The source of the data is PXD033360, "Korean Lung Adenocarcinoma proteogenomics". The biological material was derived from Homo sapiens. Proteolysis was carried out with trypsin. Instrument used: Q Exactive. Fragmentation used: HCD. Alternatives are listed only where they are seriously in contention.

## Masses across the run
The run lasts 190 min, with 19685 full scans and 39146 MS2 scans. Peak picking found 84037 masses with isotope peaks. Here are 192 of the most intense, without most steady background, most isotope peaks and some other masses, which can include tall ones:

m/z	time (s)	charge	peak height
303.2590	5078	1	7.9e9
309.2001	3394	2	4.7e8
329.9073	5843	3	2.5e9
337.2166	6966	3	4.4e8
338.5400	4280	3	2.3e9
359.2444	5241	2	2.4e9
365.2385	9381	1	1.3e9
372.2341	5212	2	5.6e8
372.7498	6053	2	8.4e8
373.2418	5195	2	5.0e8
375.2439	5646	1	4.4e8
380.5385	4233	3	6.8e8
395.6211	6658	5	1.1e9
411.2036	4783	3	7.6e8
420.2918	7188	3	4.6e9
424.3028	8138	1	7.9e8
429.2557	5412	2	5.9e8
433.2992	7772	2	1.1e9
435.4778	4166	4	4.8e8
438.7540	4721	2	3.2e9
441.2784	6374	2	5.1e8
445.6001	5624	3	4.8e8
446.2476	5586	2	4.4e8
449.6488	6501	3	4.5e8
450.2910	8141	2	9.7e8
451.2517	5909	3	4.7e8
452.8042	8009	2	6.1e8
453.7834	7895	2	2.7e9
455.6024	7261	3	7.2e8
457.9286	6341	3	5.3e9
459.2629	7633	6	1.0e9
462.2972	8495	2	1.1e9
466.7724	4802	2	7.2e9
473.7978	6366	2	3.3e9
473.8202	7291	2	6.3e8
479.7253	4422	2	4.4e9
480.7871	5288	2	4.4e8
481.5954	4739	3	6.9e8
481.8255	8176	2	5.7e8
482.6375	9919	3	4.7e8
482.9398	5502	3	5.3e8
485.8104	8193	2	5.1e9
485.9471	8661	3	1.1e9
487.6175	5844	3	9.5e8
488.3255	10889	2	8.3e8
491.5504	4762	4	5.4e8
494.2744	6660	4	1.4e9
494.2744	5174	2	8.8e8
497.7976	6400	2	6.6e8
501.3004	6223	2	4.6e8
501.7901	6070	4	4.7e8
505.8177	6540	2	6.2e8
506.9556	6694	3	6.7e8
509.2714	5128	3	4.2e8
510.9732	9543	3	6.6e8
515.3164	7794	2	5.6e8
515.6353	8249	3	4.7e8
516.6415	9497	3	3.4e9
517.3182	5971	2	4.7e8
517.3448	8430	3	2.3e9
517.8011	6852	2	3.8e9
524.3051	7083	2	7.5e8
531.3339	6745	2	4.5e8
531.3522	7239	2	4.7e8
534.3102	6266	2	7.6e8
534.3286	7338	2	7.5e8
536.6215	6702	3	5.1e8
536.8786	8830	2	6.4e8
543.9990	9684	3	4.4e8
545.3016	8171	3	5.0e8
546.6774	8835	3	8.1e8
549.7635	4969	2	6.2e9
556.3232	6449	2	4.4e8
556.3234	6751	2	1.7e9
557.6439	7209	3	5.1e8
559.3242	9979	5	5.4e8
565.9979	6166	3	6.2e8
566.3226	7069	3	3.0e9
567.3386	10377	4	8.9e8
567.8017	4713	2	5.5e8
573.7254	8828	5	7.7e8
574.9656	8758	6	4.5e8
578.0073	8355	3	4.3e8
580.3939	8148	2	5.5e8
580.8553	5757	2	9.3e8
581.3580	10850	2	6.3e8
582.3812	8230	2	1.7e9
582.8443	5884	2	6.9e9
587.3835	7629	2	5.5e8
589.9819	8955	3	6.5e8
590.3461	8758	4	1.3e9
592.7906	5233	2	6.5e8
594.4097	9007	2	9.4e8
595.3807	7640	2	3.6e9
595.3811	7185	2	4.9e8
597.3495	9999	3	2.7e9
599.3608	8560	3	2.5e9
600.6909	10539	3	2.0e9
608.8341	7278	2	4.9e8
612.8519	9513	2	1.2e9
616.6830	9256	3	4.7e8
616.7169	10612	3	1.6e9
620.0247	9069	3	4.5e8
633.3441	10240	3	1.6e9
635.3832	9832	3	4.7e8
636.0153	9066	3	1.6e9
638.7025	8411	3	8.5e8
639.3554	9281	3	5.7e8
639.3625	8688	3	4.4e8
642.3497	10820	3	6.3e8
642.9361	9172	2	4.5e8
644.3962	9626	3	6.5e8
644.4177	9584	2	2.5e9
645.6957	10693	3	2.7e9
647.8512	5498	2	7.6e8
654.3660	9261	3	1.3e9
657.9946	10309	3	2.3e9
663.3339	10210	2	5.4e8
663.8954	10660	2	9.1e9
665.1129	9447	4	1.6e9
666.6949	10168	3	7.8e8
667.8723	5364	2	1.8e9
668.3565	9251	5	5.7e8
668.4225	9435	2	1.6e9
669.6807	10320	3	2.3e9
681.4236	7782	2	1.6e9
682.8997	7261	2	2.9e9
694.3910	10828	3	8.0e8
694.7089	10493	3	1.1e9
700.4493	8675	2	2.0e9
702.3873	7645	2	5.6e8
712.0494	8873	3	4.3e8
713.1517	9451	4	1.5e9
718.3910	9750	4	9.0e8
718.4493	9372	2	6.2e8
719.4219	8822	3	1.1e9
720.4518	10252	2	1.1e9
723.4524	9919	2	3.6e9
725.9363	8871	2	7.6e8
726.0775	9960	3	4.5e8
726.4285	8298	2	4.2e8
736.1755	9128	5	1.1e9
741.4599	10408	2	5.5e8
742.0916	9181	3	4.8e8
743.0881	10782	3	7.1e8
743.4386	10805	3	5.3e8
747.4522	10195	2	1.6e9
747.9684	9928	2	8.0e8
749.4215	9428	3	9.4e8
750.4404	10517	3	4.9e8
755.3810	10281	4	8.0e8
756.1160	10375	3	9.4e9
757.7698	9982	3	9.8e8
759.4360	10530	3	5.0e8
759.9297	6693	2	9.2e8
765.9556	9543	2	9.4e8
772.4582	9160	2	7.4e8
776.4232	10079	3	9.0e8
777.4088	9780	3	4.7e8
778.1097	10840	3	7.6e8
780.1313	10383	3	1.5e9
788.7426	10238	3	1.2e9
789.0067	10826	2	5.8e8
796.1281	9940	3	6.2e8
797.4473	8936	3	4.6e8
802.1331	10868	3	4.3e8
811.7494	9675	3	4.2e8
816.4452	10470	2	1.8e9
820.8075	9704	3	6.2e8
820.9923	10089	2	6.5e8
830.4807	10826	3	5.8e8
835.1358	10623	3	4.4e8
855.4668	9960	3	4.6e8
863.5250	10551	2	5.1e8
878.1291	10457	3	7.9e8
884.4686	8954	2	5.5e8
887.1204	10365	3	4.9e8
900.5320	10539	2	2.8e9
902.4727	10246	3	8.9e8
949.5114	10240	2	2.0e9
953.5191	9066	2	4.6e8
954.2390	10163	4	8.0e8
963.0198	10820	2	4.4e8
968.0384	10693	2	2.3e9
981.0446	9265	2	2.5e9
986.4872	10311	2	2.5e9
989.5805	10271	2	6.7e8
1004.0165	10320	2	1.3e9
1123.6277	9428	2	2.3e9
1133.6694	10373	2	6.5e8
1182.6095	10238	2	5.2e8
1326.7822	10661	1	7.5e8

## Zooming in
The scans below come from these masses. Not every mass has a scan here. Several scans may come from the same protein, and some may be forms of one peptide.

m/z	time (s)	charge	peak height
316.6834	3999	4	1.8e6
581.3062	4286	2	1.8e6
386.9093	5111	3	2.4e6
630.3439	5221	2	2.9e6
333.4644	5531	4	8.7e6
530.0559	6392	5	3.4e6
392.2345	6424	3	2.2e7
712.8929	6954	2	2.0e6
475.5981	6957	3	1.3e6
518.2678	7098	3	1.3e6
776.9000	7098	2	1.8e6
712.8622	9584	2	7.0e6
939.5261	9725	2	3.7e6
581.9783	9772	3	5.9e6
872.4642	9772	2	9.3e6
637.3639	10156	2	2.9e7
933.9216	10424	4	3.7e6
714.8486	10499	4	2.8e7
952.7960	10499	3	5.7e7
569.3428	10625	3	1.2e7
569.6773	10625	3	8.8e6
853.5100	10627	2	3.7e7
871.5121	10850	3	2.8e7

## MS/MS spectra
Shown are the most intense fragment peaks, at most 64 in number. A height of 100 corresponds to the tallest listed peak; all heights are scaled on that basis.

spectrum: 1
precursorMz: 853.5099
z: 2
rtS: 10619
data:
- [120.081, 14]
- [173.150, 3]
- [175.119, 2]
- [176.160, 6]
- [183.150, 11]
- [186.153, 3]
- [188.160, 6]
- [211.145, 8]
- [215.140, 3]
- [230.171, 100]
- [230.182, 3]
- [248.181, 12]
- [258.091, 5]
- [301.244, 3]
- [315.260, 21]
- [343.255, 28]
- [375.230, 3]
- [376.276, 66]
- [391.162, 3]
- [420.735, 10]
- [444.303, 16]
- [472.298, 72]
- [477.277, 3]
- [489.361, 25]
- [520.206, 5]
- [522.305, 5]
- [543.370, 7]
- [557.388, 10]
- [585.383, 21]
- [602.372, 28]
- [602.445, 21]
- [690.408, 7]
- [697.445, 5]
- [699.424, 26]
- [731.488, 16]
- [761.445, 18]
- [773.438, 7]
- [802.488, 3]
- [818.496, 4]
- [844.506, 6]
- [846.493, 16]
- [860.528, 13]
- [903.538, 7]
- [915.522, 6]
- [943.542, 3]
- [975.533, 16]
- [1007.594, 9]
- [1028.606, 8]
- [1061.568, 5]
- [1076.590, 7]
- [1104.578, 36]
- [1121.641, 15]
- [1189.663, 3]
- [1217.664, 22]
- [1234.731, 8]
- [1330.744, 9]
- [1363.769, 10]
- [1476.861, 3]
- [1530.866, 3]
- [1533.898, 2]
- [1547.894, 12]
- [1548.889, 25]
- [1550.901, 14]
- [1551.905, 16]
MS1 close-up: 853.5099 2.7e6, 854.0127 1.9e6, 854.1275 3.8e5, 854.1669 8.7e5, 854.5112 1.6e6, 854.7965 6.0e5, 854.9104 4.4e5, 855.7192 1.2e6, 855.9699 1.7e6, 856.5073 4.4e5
Peaks accounted for:
y1 +K(tmt) 376.276
y2 +L 489.361
y3 +L 602.445
y4 +E 731.488
y5 +E 860.528
y6 +F 1007.594
y7 +N 1121.641
y8 +I 1234.731
y9 +E 1363.769
b1 +(tmt)-L 343.255
b2 +E 472.298
b3 +I 585.383
b4 +N 699.424
b5 +F 846.493
b6 +E 975.533
b7 +E 1104.578
b8 +L 1217.664
b9 +L 1330.744
a1 315.260
a2 444.303
a3 557.388
a5 818.496
a7 1076.590
a8 1189.663
parent-18^2+ 844.506
internal NFE 391.162
internal NFEE 520.206
Imm-F 120.081
tag ion 230.171
Candidates, best first:
#1 (tmt)-LEINFEELLK(tmt) (prob. 99%)
Protein: Nexilin (NEXN, Q0ZGT2)

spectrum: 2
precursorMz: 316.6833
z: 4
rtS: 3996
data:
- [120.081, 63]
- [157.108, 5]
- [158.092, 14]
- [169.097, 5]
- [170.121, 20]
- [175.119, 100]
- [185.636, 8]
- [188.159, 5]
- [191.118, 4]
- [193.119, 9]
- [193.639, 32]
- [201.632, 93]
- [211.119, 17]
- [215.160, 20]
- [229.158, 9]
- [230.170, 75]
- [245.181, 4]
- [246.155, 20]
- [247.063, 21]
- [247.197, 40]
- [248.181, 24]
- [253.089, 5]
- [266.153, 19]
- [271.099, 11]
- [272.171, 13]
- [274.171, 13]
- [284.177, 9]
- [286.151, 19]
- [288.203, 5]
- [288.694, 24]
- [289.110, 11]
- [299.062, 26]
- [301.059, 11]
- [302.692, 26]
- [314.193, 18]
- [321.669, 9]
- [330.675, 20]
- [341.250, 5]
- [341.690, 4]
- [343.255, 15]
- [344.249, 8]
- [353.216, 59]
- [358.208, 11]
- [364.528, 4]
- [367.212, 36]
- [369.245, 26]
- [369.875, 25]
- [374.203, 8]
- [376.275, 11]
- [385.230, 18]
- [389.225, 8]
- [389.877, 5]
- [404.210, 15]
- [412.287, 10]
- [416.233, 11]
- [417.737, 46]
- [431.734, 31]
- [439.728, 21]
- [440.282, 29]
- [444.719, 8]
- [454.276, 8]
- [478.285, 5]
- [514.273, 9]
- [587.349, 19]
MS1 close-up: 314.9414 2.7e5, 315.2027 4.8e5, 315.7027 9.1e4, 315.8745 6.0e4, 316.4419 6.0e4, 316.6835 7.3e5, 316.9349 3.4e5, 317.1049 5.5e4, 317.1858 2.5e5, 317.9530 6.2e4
Peaks accounted for:
y1 +R 175.119
y3^2+ +AR 201.632
y4^2+ +E 266.153
y5^2+ +E 330.675
y6^2+ +F 404.210
y7^2+ +A 439.728
b1^2+ +(tmt)-R 193.639
b2^2+ +A 229.158
b3^2+ +F 302.692
b4^2+ +E 367.212
b5^2+ +E 431.734
y1-18 157.108
y1-17 158.092
y2-17 314.193
y3-17 385.230
y3-17^2+ 193.119
y4-17 514.273
y5-18^2+ 321.669
b2-17 440.282
b3-17 587.349
b4-18^2+ 358.208
Imm-F 120.081
tag ion 230.170
Candidates, best first:
#1 (tmt)-RAFEEARR (prob. 99%)
Protein: Nexilin (NEXN, Q0ZGT2)

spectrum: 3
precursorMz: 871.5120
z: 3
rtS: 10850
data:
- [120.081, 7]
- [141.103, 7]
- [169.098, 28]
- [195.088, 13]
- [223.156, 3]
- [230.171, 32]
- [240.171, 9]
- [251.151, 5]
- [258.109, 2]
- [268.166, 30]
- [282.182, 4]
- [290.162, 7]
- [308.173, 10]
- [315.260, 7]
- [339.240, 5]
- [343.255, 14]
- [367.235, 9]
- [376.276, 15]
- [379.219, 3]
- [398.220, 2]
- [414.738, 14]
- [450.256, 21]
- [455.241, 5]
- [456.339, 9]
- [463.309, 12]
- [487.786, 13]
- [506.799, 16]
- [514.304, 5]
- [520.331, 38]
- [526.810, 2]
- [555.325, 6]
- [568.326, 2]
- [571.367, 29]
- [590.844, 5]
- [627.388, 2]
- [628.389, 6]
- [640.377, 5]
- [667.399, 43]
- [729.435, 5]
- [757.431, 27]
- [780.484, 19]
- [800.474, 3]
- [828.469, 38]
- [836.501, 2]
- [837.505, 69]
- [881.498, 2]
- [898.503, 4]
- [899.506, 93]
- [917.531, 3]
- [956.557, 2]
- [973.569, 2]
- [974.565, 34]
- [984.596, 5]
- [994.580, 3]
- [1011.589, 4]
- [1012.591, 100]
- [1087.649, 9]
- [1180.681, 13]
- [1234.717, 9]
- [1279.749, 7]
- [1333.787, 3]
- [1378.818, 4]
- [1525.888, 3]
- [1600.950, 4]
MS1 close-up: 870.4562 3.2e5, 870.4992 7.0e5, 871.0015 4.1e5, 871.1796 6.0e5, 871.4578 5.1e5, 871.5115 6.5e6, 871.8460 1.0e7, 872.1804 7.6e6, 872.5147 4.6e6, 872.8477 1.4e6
Peaks accounted for:
y1 +K(tmt) 376.276
y2 +S 463.309
y3 +G 520.331
y4 +F 667.399
y5 +L 780.484
y6 +G 837.505
y7 +H 974.565
y7^2+ 487.786
y8 +L 1087.649
y9 +F 1234.717
y10 +V 1333.787
y13 +PAV 1600.950
b1 +(tmt)-L 343.255
b2 +L 456.339
b3 +D 571.367
b4 +G 628.389
b5 +E 757.431
b6 +A 828.469
b7 +A 899.506
b8 +L 1012.591
b10 +PA 1180.681
b11 +V 1279.749
b12 +V 1378.818
b13 +F 1525.888
b17^2+ 973.569
y2-18^2+ 223.156
y7-18 956.557
b7-18 881.498
b8-18 994.580
a1 315.260
a5 729.435
a6 800.474
a8 984.596
internal PA-28 141.103
internal PA 169.098
internal HG 195.088
internal LH 251.151
internal GEA 258.109
internal PAV 268.166
internal ALP 282.182
internal LHG 308.173
internal PAVV 367.235
internal FLH 398.220
internal FLHG 455.241
internal PAVVF 514.304
internal PAVVFL 627.388
Imm-F 120.081
tag ion 230.171
Candidates, best first:
#1 (tmt)-LLDGEAALPAVVFLHGLFGSK(tmt) (prob. 99%)
Protein: sn-1-specific diacylglycerol lipase ABHD11 (ABHD11, Q8NFV4)

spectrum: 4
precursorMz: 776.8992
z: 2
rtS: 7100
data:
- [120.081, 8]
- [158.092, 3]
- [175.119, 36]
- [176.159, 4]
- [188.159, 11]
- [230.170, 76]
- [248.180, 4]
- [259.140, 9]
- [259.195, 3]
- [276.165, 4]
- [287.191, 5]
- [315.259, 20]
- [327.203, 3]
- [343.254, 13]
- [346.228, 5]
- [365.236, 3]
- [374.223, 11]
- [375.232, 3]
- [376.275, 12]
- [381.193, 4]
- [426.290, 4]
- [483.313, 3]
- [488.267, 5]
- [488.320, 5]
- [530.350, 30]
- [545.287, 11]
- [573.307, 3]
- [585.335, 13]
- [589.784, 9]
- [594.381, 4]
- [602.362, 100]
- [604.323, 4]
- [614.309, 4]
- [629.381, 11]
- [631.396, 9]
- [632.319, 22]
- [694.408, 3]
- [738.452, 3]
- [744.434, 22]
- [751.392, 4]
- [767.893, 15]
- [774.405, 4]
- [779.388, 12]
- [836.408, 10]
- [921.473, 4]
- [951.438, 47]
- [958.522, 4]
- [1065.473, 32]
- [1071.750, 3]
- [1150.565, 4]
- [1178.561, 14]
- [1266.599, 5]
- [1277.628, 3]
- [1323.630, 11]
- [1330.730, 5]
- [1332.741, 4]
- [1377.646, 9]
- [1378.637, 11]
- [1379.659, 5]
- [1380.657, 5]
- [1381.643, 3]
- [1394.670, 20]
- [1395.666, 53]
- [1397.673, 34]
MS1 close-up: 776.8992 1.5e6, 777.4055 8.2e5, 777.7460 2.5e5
Peaks accounted for:
y1 +R 175.119
y2 +T 276.165
y3 +V 375.232
y4 +L 488.320
y5 +N 602.362
y7 +GD 774.405
y8 +F 921.473
y13 1266.599
b1 +(tmt)-G 287.191
b2 +S 374.223
b4 +GG 488.267
b5 +G 545.287
b6 +S 632.319
b7 +F 779.388
b8 +G 836.408
b9 +D 951.438
b10 +N 1065.473
b11 +L 1178.561
b12 +V 1277.628
y1-17 158.092
y2-17 259.140
y5-17 585.335
b6-18 614.309
a1 259.195
a2 346.228
a6 604.323
a7 751.392
a11 1150.565
parent-18^2+ 767.893
internal NLV 327.203
Imm-F 120.081
tag ion 230.170
Candidates, best first:
#1 (tmt)-GSGGGSFGDNLVTR (prob. 99%)
Protein: Prelamin-A/C (LMNA, P02545)

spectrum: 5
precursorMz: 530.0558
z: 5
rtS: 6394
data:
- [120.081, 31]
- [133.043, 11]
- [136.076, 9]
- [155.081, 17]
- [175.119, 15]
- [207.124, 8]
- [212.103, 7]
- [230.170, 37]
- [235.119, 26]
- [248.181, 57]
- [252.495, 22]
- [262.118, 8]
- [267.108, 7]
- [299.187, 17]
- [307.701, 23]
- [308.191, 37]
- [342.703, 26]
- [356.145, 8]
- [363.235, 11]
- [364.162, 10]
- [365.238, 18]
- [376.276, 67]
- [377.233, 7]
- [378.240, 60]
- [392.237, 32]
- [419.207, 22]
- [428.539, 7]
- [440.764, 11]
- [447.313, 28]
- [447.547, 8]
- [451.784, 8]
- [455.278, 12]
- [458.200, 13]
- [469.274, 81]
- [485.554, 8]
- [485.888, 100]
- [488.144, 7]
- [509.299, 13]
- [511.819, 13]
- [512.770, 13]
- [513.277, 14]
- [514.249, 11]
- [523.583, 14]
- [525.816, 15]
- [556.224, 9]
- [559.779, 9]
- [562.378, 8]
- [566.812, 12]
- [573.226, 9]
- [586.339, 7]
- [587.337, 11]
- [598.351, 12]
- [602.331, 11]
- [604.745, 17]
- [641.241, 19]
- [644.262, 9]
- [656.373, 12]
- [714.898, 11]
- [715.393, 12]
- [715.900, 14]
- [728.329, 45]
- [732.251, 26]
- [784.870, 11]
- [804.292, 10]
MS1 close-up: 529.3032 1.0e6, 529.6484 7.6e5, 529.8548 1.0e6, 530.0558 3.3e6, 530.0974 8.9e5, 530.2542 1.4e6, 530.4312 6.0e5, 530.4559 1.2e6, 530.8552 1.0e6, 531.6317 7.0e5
Peaks accounted for: none made
Candidates, best first: no peptide assigned

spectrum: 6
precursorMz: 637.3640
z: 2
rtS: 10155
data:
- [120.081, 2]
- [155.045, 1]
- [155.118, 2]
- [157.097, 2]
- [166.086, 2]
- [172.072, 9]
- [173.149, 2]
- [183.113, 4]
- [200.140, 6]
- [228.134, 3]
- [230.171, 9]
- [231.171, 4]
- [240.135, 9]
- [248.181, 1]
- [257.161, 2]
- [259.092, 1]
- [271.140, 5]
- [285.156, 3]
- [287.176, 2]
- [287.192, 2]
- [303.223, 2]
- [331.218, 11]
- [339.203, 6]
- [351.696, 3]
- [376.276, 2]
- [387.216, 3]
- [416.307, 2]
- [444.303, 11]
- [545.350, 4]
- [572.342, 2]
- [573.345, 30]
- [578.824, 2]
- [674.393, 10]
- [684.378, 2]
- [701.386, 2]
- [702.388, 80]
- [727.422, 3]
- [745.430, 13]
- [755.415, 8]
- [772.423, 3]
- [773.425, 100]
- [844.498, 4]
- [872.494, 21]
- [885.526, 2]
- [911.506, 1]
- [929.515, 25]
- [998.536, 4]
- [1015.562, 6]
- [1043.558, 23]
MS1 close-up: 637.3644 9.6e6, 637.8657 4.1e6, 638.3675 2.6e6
Peaks accounted for:
y2 +IV 231.171
y6 572.342
y7 +E 701.386
b1 +(tmt)-T 331.218
b2 +L 444.303
b3 +E 573.345
b4 +E 702.388
b5 +A 773.425
b6 +V 872.494
b7 +G 929.515
b8 +N 1043.558
b4-18 684.378
b5-18 755.415
b7-18 911.506
a1 303.223
a2 416.307
a3 545.350
a4 674.393
a5 745.430
a6 844.498
a8 1015.562
internal VG 157.097
internal GN 172.072
internal NI-28 200.140
internal NI 228.134
internal EE 259.092
internal VGN 271.140
internal GNI 285.156
tag ion 230.171
Candidates, best first:
#1 (tmt)-TLEEAVGNIV (prob. 99%)
Protein: Coatomer subunit gamma-1 (COPG1, Q9Y678)

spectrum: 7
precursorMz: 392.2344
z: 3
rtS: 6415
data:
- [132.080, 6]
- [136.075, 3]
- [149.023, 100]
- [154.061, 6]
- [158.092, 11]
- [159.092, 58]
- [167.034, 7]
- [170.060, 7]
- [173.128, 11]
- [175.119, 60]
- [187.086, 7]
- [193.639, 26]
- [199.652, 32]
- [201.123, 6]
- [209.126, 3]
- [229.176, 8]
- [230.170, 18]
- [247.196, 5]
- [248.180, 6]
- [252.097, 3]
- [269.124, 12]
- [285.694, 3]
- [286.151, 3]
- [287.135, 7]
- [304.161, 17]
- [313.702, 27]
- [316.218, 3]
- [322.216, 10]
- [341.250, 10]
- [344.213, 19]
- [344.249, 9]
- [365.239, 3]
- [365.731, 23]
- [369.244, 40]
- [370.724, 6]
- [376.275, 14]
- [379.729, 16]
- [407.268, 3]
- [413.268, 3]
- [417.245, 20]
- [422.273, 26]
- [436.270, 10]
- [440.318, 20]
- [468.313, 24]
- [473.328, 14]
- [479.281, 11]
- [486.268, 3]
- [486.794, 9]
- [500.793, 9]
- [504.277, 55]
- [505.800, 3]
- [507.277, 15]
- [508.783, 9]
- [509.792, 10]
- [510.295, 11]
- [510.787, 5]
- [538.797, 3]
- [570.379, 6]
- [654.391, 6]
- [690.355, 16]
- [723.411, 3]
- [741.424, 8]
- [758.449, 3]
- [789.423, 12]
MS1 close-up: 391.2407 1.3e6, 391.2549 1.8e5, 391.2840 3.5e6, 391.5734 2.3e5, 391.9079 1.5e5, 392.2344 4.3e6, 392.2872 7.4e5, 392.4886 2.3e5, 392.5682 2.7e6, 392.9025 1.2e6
Peaks accounted for:
y1 +R 175.119
y2 +E 304.161
y3 +L 417.245
y3^2+ 209.126
y4 +S 504.277
y5 +W 690.355
y6 +V 789.423
b1^2+ +(tmt)-R 193.639
b4 +VWS 758.449
b4^2+ 379.729
b5^2+ +L 436.270
b6^2+ +E 500.793
y1-17 158.092
y2-18 286.151
y2-17 287.135
y4-18 486.268
b2-17 468.313
b3-17 654.391
b4-17 741.424
b4-18^2+ 370.724
internal SL-28 173.128
internal SL 201.123
Imm-W 159.092
tag ion 230.170
Candidates, best first:
#1 (tmt)-RVWSLER (prob. 99%)
Protein: Protein PAXX (PAXX, Q9BUH6)

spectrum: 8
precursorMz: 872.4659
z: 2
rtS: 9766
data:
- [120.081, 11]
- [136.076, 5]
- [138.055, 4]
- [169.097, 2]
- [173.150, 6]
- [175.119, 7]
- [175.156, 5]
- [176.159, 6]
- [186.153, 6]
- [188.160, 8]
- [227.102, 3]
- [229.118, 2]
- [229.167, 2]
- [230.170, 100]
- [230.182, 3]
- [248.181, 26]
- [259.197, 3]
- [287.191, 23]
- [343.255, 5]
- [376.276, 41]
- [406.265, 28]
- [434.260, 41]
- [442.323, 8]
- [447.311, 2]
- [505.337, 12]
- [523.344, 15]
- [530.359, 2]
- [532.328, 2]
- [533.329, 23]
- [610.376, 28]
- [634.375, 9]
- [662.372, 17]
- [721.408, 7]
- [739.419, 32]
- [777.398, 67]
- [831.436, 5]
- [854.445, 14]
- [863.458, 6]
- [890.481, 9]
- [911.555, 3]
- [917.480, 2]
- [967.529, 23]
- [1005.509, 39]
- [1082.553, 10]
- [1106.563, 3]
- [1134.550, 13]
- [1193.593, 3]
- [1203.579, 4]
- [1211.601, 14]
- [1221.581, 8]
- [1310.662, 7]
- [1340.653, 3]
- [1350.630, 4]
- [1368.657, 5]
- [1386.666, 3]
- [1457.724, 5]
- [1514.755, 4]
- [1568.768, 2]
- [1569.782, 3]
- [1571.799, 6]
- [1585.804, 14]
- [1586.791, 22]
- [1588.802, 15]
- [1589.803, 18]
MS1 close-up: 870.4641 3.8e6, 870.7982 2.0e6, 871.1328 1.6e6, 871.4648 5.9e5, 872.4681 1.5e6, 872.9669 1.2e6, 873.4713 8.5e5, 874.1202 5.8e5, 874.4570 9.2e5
Peaks accounted for:
y1 +K(tmt) 376.276
y2 +F 523.344
y3 +S 610.376
y4 +E 739.419
y5 +D 854.445
y6 +L 967.529
y7 +D 1082.553
y8 +E 1211.601
y9 +V 1310.662
y10 +F 1457.724
b1 +(tmt)-G 287.191
b2 +F 434.260
b3 +V 533.329
b4 +E 662.372
b5 +D 777.398
b6 +L 890.481
b7 +D 1005.509
b8 +E 1134.550
b9 +S 1221.581
b10 +F 1368.657
y4-18 721.408
y8-18 1193.593
b9-18 1203.579
b10-18 1350.630
a1 259.197
a2 406.265
a3 505.337
a4 634.375
a8 1106.563
a10 1340.653
parent-18^2+ 863.458
internal VE 229.118
Imm-F 120.081
tag ion 230.170
Candidates, best first:
#1 (tmt)-GFVEDLDESFK(tmt) (prob. 99%)
Protein: Protein disulfide-isomerase TMX3 (TMX3, Q96JJ7)

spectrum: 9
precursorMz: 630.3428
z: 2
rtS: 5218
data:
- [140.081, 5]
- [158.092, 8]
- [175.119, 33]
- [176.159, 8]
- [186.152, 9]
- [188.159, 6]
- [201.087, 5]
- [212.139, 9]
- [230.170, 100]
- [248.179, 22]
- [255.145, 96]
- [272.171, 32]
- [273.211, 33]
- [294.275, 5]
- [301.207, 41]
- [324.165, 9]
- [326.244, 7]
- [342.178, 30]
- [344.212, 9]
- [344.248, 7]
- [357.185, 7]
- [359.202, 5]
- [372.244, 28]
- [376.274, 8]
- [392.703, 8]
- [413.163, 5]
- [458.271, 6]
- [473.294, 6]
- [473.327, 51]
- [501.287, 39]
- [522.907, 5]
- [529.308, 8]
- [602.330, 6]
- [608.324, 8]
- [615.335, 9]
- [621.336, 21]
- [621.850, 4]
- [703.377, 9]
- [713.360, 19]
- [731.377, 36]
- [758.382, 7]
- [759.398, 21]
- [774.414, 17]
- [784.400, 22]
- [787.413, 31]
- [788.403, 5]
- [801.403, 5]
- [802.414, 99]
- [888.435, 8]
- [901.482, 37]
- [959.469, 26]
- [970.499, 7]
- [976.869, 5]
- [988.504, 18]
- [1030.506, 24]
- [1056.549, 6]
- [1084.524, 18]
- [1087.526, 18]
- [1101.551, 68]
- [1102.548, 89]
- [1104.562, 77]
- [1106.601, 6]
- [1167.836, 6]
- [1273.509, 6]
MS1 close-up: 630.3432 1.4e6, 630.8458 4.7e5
Peaks accounted for:
y1 +R 175.119
y2 +P 272.171
y3 +S 359.202
y4 +V 458.271
y5 +A 529.308
y7 +ET 759.398
y8 +E 888.435
y9 +A 959.469
b1 +(tmt)-A 301.207
b2 +A 372.244
b3 +E 501.287
b5 +ET 731.377
b6 +A 802.414
b7 +V 901.482
b8 +S 988.504
y1-17 158.092
y2-17 255.145
y3-17 342.178
b5-18 713.360
b6-18 784.400
b8-18 970.499
a1 273.211
a2 344.248
a3 473.294
a5 703.377
a6 774.414
parent-18^2+ 621.336
internal AE 201.087
tag ion 230.170
Candidates, best first:
#1 (tmt)-AAEETAVSPR (prob. 99%)
Protein: Protein PAXX (PAXX, Q9BUH6)

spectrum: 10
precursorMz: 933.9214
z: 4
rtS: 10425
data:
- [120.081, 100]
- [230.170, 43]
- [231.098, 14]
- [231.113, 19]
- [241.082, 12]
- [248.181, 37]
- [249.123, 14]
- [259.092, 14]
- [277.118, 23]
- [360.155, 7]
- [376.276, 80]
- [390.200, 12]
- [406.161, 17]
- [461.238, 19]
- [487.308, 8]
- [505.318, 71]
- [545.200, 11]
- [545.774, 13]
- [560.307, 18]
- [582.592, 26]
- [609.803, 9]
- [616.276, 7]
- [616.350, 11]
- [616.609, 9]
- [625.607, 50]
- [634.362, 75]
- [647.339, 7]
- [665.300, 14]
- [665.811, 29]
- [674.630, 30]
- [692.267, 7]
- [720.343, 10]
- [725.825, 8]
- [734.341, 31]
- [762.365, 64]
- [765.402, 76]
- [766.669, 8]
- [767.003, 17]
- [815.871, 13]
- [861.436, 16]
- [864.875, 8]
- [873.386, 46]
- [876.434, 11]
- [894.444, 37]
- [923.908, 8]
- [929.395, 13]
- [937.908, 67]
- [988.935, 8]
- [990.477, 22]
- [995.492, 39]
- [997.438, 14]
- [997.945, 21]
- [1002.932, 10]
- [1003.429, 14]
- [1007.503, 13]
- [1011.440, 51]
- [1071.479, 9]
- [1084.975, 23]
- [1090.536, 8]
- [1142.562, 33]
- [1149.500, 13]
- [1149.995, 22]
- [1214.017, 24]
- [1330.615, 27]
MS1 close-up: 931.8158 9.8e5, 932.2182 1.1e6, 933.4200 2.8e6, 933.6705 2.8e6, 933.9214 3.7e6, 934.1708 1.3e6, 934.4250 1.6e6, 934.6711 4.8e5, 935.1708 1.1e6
Peaks accounted for:
y1 +K(tmt) 376.276
y2 +E 505.318
y3 +E 634.362
y4 +M 765.402
y5 +E 894.444
y6 +T 995.492
y7 +F 1142.562
b1 +(tmt)-C(cam) 390.200
b2 +A 461.238
b3 +V 560.307
b4 +S 647.339
b5 +D 762.365
b6 +V 861.436
b7 +E 990.477
y2-18 487.308
y3-18 616.350
y5-18 876.434
b10-64 1330.615
internal TE 231.098
internal FT-18 231.113
internal EE-18 241.082
internal FT 249.123
internal EE 259.092
internal EF 277.118
internal FEE 406.161
internal EHYD 545.200
Imm-F 120.081
tag ion 230.170
Candidates, best first:
#1 (tmt)-C(cam)AVSDVEM(ox)QEHYDEFFEEVFTEMEEK(tmt) as its M+1 isotope (prob. 98%)
Protein: Splicing factor U2AF 35 kDa subunit (U2AF1, Q01081)

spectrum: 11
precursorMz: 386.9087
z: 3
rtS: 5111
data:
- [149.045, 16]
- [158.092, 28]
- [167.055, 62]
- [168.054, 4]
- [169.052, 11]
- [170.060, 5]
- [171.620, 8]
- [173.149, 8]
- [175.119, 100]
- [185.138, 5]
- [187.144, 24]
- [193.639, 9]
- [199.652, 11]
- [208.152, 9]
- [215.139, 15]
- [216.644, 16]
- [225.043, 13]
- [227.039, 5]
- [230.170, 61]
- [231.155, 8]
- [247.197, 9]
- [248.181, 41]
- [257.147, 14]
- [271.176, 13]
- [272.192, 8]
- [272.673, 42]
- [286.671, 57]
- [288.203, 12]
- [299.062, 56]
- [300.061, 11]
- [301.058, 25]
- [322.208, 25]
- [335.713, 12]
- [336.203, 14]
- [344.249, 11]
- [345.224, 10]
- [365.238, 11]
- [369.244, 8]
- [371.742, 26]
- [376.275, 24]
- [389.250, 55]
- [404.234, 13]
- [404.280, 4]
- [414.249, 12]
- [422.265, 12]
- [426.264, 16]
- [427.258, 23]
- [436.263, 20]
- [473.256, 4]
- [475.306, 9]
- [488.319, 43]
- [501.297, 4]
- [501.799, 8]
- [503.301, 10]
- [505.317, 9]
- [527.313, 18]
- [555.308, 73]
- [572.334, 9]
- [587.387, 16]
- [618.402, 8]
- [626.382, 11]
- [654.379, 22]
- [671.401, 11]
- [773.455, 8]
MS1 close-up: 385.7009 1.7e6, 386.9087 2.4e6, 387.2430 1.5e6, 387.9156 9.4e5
Peaks accounted for:
y1 +R 175.119
y2 +I 288.203
y3 +T 389.250
y4 +V 488.319
y5 +V 587.387
y7 +GE 773.455
b1^2+ +(tmt)-R 193.639
b3 +GE 572.334
b3^2+ 286.671
b4 +V 671.401
b4^2+ 336.203
b6^2+ +VT 436.263
y1-17 158.092
y2-17 271.176
b2-17 426.264
b3-17 555.308
b4-17 654.379
b6-18^2+ 427.258
internal TI-28 187.144
internal TI 215.139
tag ion 230.170
Candidates, best first:
#1 (tmt)-RGEVVTIR (prob. 99%)
Protein: Protein TMED8 (TMED8, Q6PL24)

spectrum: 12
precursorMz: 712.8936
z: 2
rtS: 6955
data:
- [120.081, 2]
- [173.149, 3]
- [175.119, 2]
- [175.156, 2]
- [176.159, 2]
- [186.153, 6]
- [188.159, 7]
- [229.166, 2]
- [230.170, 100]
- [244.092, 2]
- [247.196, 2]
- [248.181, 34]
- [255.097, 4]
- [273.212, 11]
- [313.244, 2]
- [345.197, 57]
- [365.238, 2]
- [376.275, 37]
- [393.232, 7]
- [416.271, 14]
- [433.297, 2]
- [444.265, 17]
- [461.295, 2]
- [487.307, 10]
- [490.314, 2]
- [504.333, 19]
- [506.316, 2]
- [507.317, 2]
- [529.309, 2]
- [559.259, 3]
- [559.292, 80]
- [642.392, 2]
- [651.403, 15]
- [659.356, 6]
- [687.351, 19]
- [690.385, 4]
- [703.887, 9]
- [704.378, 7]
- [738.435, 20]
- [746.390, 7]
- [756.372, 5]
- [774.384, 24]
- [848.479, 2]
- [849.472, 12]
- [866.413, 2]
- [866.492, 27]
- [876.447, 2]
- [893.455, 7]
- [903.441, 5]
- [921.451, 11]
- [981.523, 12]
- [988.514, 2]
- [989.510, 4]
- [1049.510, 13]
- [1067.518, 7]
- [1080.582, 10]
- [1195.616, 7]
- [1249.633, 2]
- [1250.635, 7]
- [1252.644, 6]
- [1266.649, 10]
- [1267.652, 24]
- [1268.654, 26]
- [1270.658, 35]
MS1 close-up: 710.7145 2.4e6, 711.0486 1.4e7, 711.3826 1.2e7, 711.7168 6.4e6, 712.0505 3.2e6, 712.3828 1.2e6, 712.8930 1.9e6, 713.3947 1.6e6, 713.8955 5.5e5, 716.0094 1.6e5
Peaks accounted for:
y1 +K(tmt) 376.275
y2 +Q 504.333
y3 +F 651.403
y4 +S 738.435
y5 +Q 866.492
y6 +D 981.523
y7 +V 1080.582
b1 +(tmt)-D 345.197
b2 +V 444.265
b3 +D 559.292
b4 +Q 687.351
b5 +S 774.384
b6 +F 921.451
b7 +Q 1049.510
y2-17 487.307
y5-18 848.479
y5-17 849.472
b5-18 756.372
b6-18 903.441
a2 416.271
a4 659.356
a5 746.390
a6 893.455
parent-18^2+ 703.887
parent-17^2+ 704.378
internal DQ 244.092
Imm-F 120.081
tag ion 230.170
Candidates, best first:
#1 (tmt)-DVDQSFQK(tmt) (prob. 99%)
Protein: Guanylate-binding protein 5 (GBP5, Q96PP8)

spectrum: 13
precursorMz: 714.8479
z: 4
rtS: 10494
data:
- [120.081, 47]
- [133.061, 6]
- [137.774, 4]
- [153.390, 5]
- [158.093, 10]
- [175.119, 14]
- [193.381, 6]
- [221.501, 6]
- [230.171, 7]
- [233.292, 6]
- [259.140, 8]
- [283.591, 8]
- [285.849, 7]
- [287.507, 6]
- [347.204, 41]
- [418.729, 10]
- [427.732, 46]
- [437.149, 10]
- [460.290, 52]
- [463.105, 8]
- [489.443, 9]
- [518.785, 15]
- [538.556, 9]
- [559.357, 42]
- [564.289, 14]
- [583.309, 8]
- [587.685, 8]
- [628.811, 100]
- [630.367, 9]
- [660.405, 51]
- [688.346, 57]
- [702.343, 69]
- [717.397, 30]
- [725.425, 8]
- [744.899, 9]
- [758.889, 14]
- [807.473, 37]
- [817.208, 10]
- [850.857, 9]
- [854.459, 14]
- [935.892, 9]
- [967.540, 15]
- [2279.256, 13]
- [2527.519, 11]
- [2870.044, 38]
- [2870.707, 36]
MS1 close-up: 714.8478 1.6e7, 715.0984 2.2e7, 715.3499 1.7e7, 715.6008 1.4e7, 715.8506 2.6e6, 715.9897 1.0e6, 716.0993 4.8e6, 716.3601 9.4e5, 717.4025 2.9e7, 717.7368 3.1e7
Peaks accounted for:
y1 +R 175.119
y3 +AT 347.204
y4 +L 460.290
y5 +V 559.357
y6 +T 660.405
y7 +F 807.473
b4 630.367
b5 +S 717.397
b6 +H 854.459
b6^2+ 427.732
b7 +L 967.540
b8^2+ +C(cam) 564.289
b9^2+ +E 628.811
b10^2+ +F 702.343
b11^2+ +I 758.889
y1-17 158.093
y2-17 259.140
b6-18^2+ 418.729
internal C(cam)EF 437.149
Imm-F 120.081
tag ion 230.171
Candidates, best first:
#1 (tmt)-ETGLSHLC(cam)EFIEDC(cam)EFTVLATR (prob. 99%)
Protein: Coatomer subunit gamma-1 (COPG1, Q9Y678)

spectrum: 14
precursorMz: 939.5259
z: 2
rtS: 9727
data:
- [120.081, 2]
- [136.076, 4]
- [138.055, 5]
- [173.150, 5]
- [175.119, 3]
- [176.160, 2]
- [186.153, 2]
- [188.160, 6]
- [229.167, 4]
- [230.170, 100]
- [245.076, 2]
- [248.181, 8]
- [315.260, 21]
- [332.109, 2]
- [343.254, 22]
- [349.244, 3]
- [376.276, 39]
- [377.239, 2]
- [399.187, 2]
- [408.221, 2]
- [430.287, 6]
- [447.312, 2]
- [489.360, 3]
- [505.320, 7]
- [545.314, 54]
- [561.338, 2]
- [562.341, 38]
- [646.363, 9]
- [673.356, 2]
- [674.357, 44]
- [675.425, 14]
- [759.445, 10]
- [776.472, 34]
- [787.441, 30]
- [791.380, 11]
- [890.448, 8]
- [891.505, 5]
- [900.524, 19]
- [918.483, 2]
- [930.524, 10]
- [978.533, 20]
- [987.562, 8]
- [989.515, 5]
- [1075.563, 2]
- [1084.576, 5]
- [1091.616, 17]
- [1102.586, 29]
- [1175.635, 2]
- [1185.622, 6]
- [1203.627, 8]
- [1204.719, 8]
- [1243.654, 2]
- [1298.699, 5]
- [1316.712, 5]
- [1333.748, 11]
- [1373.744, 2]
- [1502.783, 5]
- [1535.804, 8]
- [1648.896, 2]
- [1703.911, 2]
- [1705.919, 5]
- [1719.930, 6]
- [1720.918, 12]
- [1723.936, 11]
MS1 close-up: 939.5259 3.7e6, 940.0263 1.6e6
Peaks accounted for:
y1 +K(tmt) 376.276
y2 +E 505.320
y3 +G 562.341
y4 +I 675.425
y5 +T 776.472
y6 +D 891.505
y7 +S 978.533
y8 +L 1091.616
y10 +EI 1333.748
y12 +SD 1535.804
b1 +(tmt)-I 343.254
b2 +S 430.287
b3 +D 545.314
b4 +E 674.357
b5 +I 787.441
b6 +L 900.524
b7 +S 987.562
b8 +D 1102.586
b9 +T 1203.627
b10 +I 1316.712
b11 +G 1373.744
b12 +E 1502.783
y5-17 759.445
b8-18 1084.576
b9-18 1185.622
b10-18 1298.699
a1 315.260
a4 646.363
a9 1175.635
parent-18^2+ 930.524
internal DE 245.076
internal SDE 332.109
tag ion 230.170
Candidates, best first:
#1 (tmt)-ISDEILSDTIGEK(tmt) (prob. 99%)
Protein: Transmembrane protein 184C (TMEM184C, Q9NVA4)

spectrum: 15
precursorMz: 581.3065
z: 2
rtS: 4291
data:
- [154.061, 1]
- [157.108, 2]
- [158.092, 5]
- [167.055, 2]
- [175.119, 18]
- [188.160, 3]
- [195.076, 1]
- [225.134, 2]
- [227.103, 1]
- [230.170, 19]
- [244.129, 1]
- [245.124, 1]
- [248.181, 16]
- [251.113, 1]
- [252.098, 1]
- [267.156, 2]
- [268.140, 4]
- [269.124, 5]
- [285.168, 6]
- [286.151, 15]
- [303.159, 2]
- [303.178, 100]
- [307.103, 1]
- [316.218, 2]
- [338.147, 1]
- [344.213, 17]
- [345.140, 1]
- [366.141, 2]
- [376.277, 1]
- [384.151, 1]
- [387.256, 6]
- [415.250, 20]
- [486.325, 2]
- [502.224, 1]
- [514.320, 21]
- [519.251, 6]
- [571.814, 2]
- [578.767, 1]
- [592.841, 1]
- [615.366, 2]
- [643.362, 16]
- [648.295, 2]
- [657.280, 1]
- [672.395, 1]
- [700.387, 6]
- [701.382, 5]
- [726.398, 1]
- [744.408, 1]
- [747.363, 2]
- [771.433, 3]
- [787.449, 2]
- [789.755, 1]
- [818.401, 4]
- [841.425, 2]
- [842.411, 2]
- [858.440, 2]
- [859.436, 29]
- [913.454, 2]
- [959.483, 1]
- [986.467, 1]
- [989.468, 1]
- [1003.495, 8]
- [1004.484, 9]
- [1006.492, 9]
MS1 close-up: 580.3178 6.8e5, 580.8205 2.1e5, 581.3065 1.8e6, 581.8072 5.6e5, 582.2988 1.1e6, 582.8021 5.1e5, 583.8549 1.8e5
Peaks accounted for:
y1 +R 175.119
y2 +Q 303.178
y4 +TD 519.251
y5 +E 648.295
y6 +V 747.363
y7 +A 818.401
b1 +(tmt)-N 344.213
b2 +A 415.250
b3 +V 514.320
b4 +E 643.362
b5 +T 744.408
b6 +D 859.436
y1-18 157.108
y1-17 158.092
y2-18 285.168
y2-17 286.151
y4-17 502.224
b5-18 726.398
b6-18 841.425
b6-17 842.411
a1 316.218
a2 387.256
a3 486.325
a4 615.366
internal TDQ 345.140
tag ion 230.170
Candidates, best first:
#1 (tmt)-NAVETDQR (prob. 99%)
Protein: Germinal-center associated nuclear protein (MCM3AP, O60318)

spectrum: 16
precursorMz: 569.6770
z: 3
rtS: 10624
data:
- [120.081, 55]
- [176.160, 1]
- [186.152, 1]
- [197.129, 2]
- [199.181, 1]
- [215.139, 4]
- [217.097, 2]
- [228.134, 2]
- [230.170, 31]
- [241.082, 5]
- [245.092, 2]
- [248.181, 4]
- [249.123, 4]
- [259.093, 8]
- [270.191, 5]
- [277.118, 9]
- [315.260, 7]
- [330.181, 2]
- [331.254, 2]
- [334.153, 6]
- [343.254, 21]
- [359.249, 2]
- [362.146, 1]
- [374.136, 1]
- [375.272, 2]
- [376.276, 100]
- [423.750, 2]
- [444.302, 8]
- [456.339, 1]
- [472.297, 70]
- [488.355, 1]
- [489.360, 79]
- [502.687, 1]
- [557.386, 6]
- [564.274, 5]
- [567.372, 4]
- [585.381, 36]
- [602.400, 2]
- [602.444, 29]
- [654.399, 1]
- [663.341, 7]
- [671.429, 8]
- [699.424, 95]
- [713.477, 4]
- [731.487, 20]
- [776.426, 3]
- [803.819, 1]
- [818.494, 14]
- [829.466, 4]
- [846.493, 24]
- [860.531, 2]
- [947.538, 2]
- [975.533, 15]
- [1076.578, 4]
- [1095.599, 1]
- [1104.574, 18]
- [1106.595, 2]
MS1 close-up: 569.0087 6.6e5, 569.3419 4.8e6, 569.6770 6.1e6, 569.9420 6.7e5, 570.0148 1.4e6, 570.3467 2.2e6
Peaks accounted for:
y1 +K(tmt) 376.276
y2 +L 489.360
y3 +L 602.444
y4 +E 731.487
y5 +E 860.531
b1 +(tmt)-L 343.254
b2 +E 472.297
b3 +I 585.381
b4 +N 699.424
b5 +F 846.493
b6 +E 975.533
b7 +E 1104.574
y1-17 359.249
y4-18 713.477
b3-18 567.372
b5-17 829.466
a1 315.260
a2 444.302
a3 557.386
a4 671.429
a5 818.494
a6 947.538
a7 1076.578
internal IN 228.134
internal EE-18 241.082
internal FE-28 249.123
internal EE 259.093
internal FE 277.118
Imm-F 120.081
tag ion 230.170
Candidates, best first:
#1 (tmt)-LEINFEELLK(tmt) as its M+1 isotope (prob. 99%)
Protein: Nexilin (NEXN, Q0ZGT2)

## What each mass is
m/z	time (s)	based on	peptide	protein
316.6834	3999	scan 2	(tmt)-RAFEEARR	NEXN
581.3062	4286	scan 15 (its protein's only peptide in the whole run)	(tmt)-NAVETDQR	MCM3AP (rests on one peptide)
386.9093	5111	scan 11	(tmt)-RGEVVTIR	TMED8
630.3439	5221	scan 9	(tmt)-AAEETAVSPR	PAXX
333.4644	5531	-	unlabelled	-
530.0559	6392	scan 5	unlabelled	-
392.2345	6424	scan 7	(tmt)-RVWSLER	PAXX
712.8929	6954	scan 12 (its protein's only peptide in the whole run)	(tmt)-DVDQSFQK(tmt)	GBP5 (rests on one peptide)
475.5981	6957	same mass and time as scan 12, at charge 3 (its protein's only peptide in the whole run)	(tmt)-DVDQSFQK(tmt)	GBP5 (rests on one peptide)
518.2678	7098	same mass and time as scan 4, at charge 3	(tmt)-GSGGGSFGDNLVTR	LMNA
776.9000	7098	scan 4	(tmt)-GSGGGSFGDNLVTR	LMNA
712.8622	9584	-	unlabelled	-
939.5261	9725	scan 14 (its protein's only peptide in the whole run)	(tmt)-ISDEILSDTIGEK(tmt)	TMEM184C (rests on one peptide)
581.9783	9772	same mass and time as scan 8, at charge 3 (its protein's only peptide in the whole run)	(tmt)-GFVEDLDESFK(tmt)	TMX3 (rests on one peptide)
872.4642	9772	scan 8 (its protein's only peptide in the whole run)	(tmt)-GFVEDLDESFK(tmt)	TMX3 (rests on one peptide)
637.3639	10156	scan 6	(tmt)-TLEEAVGNIV	COPG1
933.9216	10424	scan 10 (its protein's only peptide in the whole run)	(tmt)-C(cam)AVSDVEM(ox)QEHYDEFFEEVFTEMEEK(tmt) as its M+1 isotope	U2AF1 (rests on one peptide)
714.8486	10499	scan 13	(tmt)-ETGLSHLC(cam)EFIEDC(cam)EFTVLATR	COPG1
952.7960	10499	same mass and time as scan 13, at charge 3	(tmt)-ETGLSHLC(cam)EFIEDC(cam)EFTVLATR	COPG1
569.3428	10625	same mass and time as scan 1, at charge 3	(tmt)-LEINFEELLK(tmt)	NEXN
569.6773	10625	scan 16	(tmt)-LEINFEELLK(tmt) as its M+1 isotope	NEXN
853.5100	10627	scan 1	(tmt)-LEINFEELLK(tmt)	NEXN
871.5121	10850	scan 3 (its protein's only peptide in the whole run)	(tmt)-LLDGEAALPAVVFLHGLFGSK(tmt)	ABHD11 (rests on one peptide)

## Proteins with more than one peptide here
- Scans 1, 2 and 16: 2 peptides of Nexilin (NEXN, Q0ZGT2). These scans cover residues 279-286 and 374-383 of its 675 residues.
- Scans 6 and 13: 2 peptides of Coatomer subunit gamma-1 (COPG1, Q9Y678). These scans cover residues 433-454 and 796-805 of its 874 residues.
- Scans 7 and 9: 2 peptides of Protein PAXX (PAXX, Q9BUH6). These scans cover residues 131-137 and 141-150 of its 204 residues.